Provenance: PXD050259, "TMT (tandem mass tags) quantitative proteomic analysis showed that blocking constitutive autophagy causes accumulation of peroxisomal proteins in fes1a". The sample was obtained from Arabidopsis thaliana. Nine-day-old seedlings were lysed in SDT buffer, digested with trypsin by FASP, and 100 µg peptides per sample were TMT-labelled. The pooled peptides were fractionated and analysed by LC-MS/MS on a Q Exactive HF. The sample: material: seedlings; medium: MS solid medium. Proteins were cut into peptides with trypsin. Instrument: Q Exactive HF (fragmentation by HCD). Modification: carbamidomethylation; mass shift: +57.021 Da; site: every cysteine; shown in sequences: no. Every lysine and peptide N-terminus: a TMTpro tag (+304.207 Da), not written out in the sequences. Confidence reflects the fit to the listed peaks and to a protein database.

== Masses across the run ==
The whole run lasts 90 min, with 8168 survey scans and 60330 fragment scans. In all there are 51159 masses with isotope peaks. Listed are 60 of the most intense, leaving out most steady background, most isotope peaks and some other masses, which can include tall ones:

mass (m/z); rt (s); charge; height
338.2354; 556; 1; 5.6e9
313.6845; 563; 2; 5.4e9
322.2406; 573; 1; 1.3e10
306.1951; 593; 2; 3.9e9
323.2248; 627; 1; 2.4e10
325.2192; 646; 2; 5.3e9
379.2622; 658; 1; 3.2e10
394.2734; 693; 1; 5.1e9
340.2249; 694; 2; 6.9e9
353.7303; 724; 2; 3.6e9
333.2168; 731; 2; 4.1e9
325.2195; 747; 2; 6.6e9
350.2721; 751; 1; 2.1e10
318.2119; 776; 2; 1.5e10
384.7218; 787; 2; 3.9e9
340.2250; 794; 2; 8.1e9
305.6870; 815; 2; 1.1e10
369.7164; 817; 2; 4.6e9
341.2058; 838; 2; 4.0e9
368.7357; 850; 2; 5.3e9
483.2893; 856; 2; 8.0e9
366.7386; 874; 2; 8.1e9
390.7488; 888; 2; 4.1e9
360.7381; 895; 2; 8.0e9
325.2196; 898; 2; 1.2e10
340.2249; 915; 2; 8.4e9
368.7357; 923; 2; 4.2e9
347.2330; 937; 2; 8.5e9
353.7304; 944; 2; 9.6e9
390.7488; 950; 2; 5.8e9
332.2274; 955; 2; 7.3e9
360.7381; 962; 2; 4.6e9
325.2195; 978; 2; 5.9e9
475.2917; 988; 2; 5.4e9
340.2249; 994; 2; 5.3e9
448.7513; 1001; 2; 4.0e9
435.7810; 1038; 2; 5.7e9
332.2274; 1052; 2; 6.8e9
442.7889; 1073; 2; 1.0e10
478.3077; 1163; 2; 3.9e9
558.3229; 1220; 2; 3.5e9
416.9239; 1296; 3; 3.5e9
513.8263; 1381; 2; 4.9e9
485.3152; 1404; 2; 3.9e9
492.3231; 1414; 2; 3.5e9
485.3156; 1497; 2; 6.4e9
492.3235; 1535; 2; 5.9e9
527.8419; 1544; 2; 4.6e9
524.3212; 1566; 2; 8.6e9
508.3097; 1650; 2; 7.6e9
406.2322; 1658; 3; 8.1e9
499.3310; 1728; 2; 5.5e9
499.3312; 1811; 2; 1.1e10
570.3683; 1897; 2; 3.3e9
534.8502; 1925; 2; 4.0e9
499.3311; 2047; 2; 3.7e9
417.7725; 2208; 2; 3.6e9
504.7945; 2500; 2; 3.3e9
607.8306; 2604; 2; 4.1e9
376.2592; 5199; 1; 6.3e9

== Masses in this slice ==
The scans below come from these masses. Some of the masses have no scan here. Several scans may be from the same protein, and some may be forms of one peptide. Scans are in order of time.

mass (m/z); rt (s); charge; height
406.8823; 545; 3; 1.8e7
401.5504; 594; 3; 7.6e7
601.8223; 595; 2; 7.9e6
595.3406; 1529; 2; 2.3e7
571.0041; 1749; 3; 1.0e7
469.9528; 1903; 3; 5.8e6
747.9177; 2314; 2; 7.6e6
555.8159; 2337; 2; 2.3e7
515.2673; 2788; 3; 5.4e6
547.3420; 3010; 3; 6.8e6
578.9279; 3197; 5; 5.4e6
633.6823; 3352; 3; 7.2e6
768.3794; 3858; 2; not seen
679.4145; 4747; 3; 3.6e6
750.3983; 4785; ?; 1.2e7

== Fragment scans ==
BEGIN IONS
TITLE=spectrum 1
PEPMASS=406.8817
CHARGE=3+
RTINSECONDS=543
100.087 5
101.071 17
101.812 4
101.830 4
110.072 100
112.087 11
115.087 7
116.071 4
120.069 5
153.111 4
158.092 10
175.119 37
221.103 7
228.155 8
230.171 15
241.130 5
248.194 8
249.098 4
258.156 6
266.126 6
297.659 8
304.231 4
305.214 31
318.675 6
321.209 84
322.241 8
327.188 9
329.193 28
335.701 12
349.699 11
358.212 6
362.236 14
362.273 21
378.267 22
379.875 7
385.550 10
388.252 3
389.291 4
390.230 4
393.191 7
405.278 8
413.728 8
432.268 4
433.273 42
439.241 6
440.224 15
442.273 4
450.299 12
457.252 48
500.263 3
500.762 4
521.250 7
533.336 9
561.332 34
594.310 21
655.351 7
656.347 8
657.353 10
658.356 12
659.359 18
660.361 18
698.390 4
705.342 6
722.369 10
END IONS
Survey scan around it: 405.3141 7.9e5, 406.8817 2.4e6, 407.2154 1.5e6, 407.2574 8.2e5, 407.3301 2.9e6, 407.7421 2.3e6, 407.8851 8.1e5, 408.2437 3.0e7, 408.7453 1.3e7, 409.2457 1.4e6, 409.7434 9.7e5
Annotation: [(175.119, "y1 +R"), (393.191, "y3 +AM[Oxidation]"), (521.250, "y4 +Q"), (433.273, "b1 +Q"), (561.332, "b2 +Q"), (698.390, "b3 +H"), (349.699, "b3^2+"), (413.728, "b4^2+ +Q"), (158.092, "y1-NH3"), (258.156, "y2-CH4SO"), (329.193, "y3-CH4SO"), (457.252, "y4-CH4SO"), (594.310, "y5-CH4SO"), (722.369, "y6-CH4SO"), (405.278, "a1"), (533.336, "a2"), (385.550, "parent-CH4SO^3+"), (101.071, "imm Q"), (110.072, "imm H"), (112.087, "imm R-NH3"), (305.214, "intact tag")]
Putative IDs: {"QQHQAM[Oxidation]R": "98%"}

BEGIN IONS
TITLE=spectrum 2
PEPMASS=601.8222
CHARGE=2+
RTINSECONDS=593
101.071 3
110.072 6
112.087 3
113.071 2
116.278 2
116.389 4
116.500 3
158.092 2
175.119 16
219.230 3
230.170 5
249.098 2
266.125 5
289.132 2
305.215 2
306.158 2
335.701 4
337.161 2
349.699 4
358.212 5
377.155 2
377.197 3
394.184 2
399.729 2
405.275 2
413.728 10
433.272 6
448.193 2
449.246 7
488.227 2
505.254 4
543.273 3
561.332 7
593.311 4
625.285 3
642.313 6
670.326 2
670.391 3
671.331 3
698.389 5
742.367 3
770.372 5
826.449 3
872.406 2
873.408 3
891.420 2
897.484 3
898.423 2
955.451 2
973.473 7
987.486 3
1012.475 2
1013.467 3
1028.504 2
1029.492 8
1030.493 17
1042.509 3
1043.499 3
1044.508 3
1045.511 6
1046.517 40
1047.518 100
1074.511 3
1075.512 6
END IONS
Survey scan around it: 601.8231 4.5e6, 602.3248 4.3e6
Relative to scan 1, this peptide measures about 15.99 Da lighter. Recurring here: that scan's b1, b2, b3, b4^2+ and y1. Moved by the same mass: scan 1's y3 to 377.197, y4 to 505.254.
Annotation: [(175.119, "y1 +R"), (306.158, "y2 +M"), (377.197, "y3 +A"), (505.254, "y4 +Q"), (642.313, "y5 +H"), (770.372, "y6 +Q"), (433.272, "b1 +Q"), (561.332, "b2 +Q"), (698.389, "b3 +H"), (826.449, "b4 +Q"), (413.728, "b4^2+"), (897.484, "b5 +A"), (449.246, "b5^2+"), (158.092, "y1-NH3"), (289.132, "y2-NH3"), (488.227, "y4-NH3"), (625.285, "y5-NH3"), (405.275, "a1"), (670.391, "a3"), (593.311, "parent-NH3^2+"), (337.161, "HQA internal"), (394.184, "QHQ internal"), (101.071, "imm Q"), (110.072, "imm H"), (112.087, "imm R-NH3"), (305.215, "intact tag")]
Putative IDs: {"QQHQAMR": "99%"}

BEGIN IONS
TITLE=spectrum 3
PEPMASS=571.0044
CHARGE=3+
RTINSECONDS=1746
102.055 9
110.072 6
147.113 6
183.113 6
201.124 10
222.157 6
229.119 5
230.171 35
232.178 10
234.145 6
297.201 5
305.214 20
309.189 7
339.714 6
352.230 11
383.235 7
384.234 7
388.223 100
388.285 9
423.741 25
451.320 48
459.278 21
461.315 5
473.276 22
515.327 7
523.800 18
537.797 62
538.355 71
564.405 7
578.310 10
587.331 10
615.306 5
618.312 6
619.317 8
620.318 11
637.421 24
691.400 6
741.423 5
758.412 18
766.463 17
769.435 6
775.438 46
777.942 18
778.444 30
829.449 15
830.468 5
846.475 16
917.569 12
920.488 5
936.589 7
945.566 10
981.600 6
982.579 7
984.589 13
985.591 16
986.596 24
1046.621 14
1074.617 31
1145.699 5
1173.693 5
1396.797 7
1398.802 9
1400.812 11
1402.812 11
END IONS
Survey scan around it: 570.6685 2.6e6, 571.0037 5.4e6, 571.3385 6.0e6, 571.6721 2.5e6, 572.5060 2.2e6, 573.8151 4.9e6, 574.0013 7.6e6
Annotation: [(451.320, "y1 +K"), (538.355, "y2 +S"), (637.421, "y3 +V"), (766.463, "y4 +E"), (461.315, "b1 +R"), (775.438, "b5"), (388.223, "b5^2+"), (846.475, "b6 +A"), (423.741, "b6^2+"), (473.276, "b7^2+ +V"), (537.797, "b8^2+ +E"), (587.331, "b9^2+ +V"), (515.327, "b2-NH3"), (758.412, "b5-NH3"), (829.449, "b6-NH3"), (201.124, "VE-CO internal"), (229.119, "VE internal"), (102.055, "imm E"), (305.214, "intact tag")]
Putative IDs: {"RAAGDAVEVSK": "99%"}

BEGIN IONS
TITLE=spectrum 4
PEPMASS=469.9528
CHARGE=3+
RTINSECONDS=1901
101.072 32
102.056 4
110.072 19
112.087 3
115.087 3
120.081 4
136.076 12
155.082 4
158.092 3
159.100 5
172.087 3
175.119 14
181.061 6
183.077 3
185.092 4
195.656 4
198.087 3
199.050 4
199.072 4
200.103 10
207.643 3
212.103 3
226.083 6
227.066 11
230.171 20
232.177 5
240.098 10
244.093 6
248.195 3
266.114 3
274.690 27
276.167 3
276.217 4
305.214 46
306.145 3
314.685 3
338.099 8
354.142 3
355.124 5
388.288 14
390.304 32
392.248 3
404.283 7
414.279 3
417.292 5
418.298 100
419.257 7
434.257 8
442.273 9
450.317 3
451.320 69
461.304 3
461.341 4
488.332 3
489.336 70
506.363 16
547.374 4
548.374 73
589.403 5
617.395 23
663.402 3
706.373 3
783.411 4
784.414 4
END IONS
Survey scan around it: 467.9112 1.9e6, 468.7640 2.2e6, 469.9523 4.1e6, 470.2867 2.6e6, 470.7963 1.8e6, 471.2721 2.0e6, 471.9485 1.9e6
Annotation: [(451.320, "y1 +K"), (548.374, "y2 +P"), (274.690, "y2^2+"), (663.402, "y3 +D"), (418.298, "b1 +I"), (489.336, "b2 +A"), (617.395, "b3 +Q"), (390.304, "a1"), (461.341, "a2"), (589.403, "a3"), (200.103, "AQ internal"), (244.093, "QD internal"), (101.072, "imm Q"), (305.214, "intact tag")]
Putative IDs: {"IAQQDPK": "99%"}

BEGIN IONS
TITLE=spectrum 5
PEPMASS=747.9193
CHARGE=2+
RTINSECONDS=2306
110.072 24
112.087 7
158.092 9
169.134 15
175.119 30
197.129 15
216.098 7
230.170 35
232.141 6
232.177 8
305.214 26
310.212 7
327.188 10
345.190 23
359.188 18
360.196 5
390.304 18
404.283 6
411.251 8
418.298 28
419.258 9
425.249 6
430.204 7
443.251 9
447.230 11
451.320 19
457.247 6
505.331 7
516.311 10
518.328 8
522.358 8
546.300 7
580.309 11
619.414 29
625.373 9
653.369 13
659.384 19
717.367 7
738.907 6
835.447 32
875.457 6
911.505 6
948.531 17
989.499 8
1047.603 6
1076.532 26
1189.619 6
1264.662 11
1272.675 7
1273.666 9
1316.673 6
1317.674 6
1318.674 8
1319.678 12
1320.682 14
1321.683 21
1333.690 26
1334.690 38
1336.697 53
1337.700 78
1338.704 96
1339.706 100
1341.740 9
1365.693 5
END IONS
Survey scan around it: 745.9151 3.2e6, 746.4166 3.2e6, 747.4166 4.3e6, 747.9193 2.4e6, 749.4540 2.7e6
Annotation: [(175.119, "y1 +R"), (232.141, "y2 +G"), (360.196, "y3 +Q"), (447.230, "y4 +S"), (546.300, "y5 +V"), (659.384, "y6 +I"), (875.457, "y8 +SE"), (989.499, "y9 +N"), (1076.532, "y10 +S"), (418.298, "b1 +I"), (505.331, "b2 +S"), (835.447, "b5 +NSE"), (948.531, "b6 +I"), (1047.603, "b7 +V"), (158.092, "y1-NH3"), (430.204, "y4-NH3"), (390.304, "a1"), (738.907, "parent-NH3^2+"), (112.087, "imm R-NH3"), (305.214, "intact tag")]
Putative IDs: {"ISNSEIVSQGR selected as M+1": "99%"}

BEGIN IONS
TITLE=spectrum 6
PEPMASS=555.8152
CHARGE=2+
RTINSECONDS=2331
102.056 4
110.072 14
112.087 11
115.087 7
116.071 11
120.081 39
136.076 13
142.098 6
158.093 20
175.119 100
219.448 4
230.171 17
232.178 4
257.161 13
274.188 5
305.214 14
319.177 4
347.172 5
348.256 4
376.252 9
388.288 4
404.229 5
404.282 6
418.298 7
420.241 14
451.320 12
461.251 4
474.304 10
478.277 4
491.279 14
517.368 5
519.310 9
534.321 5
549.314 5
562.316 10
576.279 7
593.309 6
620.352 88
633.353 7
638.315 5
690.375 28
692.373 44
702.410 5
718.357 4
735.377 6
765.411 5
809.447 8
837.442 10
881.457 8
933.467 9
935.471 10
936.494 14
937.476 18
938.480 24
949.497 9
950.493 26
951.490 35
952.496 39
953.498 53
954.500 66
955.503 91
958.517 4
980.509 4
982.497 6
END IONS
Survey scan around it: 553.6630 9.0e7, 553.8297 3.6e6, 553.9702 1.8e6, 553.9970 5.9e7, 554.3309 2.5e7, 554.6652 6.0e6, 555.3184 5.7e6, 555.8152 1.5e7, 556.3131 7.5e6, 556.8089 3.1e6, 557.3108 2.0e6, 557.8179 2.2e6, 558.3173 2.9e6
Annotation: [(175.119, "y1 +R"), (274.188, "y2 +V"), (478.277, "y4 +GF"), (549.314, "y5 +A"), (620.352, "y6 +A"), (735.377, "y7 +D"), (376.252, "b1 +A"), (491.279, "b2 +D"), (562.316, "b3 +A"), (633.353, "b4 +A"), (690.375, "b5 +G"), (837.442, "b6 +F"), (158.093, "y1-NH3"), (257.161, "y2-NH3"), (404.229, "y3-NH3"), (461.251, "y4-NH3"), (718.357, "y7-NH3"), (348.256, "a1"), (534.321, "a3"), (809.447, "a6"), (347.172, "AAGF internal"), (112.087, "imm R-NH3"), (120.081, "imm F"), (305.214, "intact tag")]
Putative IDs: {"ADAAGFVR": "99%"}

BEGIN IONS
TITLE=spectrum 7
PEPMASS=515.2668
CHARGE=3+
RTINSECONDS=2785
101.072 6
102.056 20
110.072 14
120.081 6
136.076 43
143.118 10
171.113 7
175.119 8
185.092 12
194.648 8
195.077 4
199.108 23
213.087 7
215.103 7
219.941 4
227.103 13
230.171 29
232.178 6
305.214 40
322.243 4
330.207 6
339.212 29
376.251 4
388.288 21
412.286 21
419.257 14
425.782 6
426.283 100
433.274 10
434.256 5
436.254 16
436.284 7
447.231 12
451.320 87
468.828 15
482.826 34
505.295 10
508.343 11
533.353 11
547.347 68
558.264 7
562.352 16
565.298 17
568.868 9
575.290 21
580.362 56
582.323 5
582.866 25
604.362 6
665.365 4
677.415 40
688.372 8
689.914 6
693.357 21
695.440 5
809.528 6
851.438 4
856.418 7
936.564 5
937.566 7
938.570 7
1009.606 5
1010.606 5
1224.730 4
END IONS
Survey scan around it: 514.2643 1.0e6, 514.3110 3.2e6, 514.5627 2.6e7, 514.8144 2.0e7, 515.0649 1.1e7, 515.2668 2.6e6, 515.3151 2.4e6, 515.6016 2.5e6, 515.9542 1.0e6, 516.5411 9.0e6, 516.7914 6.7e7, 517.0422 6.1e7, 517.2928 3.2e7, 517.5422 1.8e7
Annotation: [(175.119, "y1 +R"), (447.231, "y4 +GQS"), (575.290, "y5 +Q"), (688.372, "y6 +I"), (851.438, "y7 +Y"), (436.254, "b1 +M"), (565.298, "b2 +E"), (693.357, "b3 +Q"), (856.418, "b4 +Y"), (558.264, "y5-NH3"), (665.365, "a3"), (101.072, "imm Q"), (102.056, "imm E"), (136.076, "imm Y"), (305.214, "intact tag")]
Putative IDs: {"MEQYIQGQSR": "99%"}

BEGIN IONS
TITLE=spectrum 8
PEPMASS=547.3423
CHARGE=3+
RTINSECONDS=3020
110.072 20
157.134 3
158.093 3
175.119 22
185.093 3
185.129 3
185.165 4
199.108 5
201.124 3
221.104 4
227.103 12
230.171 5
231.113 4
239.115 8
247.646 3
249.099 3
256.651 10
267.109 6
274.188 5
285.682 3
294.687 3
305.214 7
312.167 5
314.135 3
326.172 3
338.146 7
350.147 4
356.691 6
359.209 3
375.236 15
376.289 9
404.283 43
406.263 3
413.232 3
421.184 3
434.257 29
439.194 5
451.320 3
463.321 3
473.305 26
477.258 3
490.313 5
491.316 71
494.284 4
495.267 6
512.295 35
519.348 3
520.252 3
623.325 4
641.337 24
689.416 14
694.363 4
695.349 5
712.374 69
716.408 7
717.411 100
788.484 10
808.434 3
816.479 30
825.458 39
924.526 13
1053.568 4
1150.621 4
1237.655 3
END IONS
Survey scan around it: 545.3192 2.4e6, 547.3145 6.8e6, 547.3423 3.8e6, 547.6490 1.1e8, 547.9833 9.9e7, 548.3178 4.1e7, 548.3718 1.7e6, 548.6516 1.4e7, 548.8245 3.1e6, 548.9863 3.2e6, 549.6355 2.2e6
Annotation: [(175.119, "y1 +R"), (375.236, "y3 +SI"), (404.283, "b1 +V"), (491.316, "b2 +S"), (158.093, "y1-NH3"), (473.305, "b2-H2O"), (376.289, "a1"), (463.321, "a2"), (305.214, "intact tag")]
Putative IDs: {"VSKEGRSIR": "75%"}
Looks chimeric with: VSPEVIAEHTVR, 3+, precursor 547.65. Ions: y2 274.188, y4 512.295, y5 641.337, y6 712.374, b4 717.411, b5 816.479, y7 825.458, y8 924.526, y9 1053.568, y10 1150.621, y11 1237.655

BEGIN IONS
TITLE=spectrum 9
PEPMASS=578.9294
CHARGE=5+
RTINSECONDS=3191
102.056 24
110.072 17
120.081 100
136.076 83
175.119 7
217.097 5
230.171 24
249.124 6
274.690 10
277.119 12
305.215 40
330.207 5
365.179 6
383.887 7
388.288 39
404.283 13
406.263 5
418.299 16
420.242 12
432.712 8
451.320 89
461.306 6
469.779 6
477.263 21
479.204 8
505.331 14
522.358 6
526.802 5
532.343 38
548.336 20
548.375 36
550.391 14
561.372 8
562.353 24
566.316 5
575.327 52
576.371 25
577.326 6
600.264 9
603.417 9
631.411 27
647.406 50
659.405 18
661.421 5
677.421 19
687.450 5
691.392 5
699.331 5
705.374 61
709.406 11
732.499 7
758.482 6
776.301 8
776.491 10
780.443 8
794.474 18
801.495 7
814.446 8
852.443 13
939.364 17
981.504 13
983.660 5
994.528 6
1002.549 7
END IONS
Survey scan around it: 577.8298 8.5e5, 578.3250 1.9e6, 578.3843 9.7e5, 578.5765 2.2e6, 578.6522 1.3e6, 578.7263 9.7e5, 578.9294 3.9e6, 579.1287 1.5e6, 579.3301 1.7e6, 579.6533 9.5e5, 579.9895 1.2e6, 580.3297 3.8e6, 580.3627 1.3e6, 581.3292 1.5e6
Annotation: [(451.320, "y1 +K"), (550.391, "y2 +V"), (687.450, "y3 +H"), (801.495, "y5 +GG"), (469.779, "y6^2+ +H"), (526.802, "y8^2+ +GG"), (575.327, "y9^2+ +P"), (383.887, "y9^3+"), (420.242, "b1 +D"), (477.263, "b2 +G"), (705.374, "b4 +VE"), (852.443, "b5 +F"), (814.446, "b9^2+"), (548.336, "a3"), (647.406, "VDK internal"), (661.421, "DKI internal"), (102.056, "imm E"), (110.072, "imm H"), (120.081, "imm F"), (305.215, "intact tag")]
Putative IDs: {"DGVEFEVDKIPGGHGGHVK selected as M+1": "99%"}

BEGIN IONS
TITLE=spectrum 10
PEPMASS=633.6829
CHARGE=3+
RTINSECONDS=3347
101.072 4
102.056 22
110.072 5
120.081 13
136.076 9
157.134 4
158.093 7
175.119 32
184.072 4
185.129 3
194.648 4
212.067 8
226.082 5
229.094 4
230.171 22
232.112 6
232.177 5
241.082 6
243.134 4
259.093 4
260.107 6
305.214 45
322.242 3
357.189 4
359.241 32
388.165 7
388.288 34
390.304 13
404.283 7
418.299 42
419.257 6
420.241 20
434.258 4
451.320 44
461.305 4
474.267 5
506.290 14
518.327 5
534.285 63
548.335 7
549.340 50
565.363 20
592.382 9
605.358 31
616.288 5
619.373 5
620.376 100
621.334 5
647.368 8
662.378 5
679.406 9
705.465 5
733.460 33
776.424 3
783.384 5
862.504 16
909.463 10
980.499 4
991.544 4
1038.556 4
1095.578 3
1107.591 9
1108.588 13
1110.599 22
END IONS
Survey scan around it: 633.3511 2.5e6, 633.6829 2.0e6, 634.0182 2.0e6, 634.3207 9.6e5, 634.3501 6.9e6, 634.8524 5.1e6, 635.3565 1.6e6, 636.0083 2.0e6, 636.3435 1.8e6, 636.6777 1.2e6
Annotation: [(451.320, "y1 +K"), (565.363, "y2 +N"), (679.406, "y3 +N"), (418.299, "b1 +I"), (549.340, "b2 +M"), (620.376, "b3 +A"), (733.460, "b4 +I"), (862.504, "b5 +E"), (991.544, "b6 +E"), (548.335, "y2-NH3"), (662.378, "y3-NH3"), (776.424, "y4-NH3"), (390.304, "a1"), (592.382, "a3"), (705.465, "a4"), (102.056, "imm E"), (305.214, "intact tag")]
Putative IDs: {"IMAIEENNNNK selected as M+1": "98%"}

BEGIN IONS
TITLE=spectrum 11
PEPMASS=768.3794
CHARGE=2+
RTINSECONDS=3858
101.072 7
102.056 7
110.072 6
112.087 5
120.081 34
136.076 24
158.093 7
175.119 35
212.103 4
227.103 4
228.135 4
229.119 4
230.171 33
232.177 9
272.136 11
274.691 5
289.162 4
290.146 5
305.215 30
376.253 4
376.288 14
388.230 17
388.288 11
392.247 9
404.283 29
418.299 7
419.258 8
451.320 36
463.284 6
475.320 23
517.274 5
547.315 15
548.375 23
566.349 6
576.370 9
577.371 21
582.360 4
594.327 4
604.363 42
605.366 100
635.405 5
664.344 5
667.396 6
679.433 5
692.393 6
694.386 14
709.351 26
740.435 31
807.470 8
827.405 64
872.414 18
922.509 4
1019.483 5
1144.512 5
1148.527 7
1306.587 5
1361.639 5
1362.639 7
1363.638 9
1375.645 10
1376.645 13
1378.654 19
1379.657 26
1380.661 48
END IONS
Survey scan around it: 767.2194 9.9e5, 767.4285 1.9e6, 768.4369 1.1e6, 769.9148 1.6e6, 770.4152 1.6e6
Annotation: [(175.119, "y1 +R"), (289.162, "y2 +N"), (388.230, "y3 +V"), (517.274, "y4 +E"), (664.344, "y5 +F"), (827.405, "y6 +Y"), (1144.512, "y9 +AMD"), (392.247, "b1 +S"), (463.284, "b2 +A"), (594.327, "b3 +M"), (709.351, "b4 +D"), (872.414, "b5 +Y"), (1019.483, "b6 +F"), (1148.527, "b7 +E"), (1361.639, "b9 +VN"), (158.093, "y1-NH3"), (272.136, "y2-NH3"), (102.056, "imm E"), (112.087, "imm R-NH3"), (120.081, "imm F"), (136.076, "imm Y"), (305.215, "intact tag"), (1362.639, "b9 iso1"), (1363.638, "b9 iso2")]
Putative IDs: {"SAMDYFEVNR": "99%"}

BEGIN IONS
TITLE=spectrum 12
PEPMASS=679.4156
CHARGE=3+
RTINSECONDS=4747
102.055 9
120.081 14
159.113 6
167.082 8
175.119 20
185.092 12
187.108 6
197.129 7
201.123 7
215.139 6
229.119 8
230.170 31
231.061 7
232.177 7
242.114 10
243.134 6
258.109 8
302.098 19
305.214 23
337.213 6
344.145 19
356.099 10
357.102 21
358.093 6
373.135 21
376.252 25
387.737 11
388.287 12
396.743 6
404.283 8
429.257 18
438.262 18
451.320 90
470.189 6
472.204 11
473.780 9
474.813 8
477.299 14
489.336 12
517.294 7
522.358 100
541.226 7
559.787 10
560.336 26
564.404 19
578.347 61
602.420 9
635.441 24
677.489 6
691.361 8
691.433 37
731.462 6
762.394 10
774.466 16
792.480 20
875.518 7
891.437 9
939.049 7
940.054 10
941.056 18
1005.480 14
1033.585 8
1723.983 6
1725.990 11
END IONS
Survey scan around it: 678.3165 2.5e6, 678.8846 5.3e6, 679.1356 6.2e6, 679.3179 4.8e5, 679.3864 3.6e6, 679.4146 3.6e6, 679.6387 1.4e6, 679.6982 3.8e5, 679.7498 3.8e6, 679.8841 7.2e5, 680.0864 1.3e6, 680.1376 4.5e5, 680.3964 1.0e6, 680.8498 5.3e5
Annotation: [(175.119, "y1 +R"), (474.813, "y5^2+"), (376.252, "b1 +A"), (489.336, "b2 +L"), (602.420, "b3 +I"), (731.462, "b4 +E"), (102.055, "imm E"), (305.214, "intact tag")]
Putative IDs: {"ALIEELDKVIER": "90%"}

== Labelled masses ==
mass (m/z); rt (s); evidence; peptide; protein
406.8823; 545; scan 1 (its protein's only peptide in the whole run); QQHQAM[Oxidation]R; XTH32 (rests on one peptide)
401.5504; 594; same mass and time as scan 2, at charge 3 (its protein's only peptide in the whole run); QQHQAMR; XTH32 (rests on one peptide)
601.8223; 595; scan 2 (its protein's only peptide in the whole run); QQHQAMR; XTH32 (rests on one peptide)
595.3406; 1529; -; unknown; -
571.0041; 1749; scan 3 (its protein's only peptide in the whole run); RAAGDAVEVSK; TOM9-2 (rests on one peptide)
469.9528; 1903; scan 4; IAQQDPK; SEC3A (or a close relative)
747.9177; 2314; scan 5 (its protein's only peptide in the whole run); ISNSEIVSQGR selected as M+1; TOM9-2 (rests on one peptide)
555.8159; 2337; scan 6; ADAAGFVR; SEC3A (or a close relative)
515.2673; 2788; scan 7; MEQYIQGQSR; SEC3A (or a close relative)
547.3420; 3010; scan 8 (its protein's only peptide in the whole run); VSKEGRSIR (uncertain); Mutator-like transposase-like (Q9FH11), if the peptide is right (rests on one peptide)
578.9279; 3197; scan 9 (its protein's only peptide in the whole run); DGVEFEVDKIPGGHGGHVK selected as M+1; Classical AGP protein (Q9LYG2) (rests on one peptide)
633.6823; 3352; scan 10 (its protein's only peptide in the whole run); IMAIEENNNNK selected as M+1; glutamate-1-semialdehyde 2,1-aminomutase (A0A7G2ESI9) (rests on one peptide)
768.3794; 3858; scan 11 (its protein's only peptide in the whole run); SAMDYFEVNR; glutamate-1-semialdehyde 2,1-aminomutase (A0A7G2ESI9) (rests on one peptide)
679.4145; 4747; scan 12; ALIEELDKVIER; SEC3A (or a close relative)
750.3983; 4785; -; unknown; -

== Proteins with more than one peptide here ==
- Scans 3 and 5: 2 peptides of Mitochondrial import receptor subunit TOM9-2 (TOM9-2, Q9FNC9). These scans cover residues 22-43 of its 99 residues.
- Scans 4, 6, 7 and 12: 4 peptides of Exocyst complex component SEC3A (SEC3A, Q9SX85). These scans cover residues 307-318, 630-637, 688-697 and 718-724 of its 887 residues. Each could also come from a close relative.
- Scans 10 and 11: 2 peptides of glutamate-1-semialdehyde 2,1-aminomutase (AT9943_LOCUS13094, A0A7G2ESI9). These scans cover residues 246-256 and 346-355 of its 926 residues.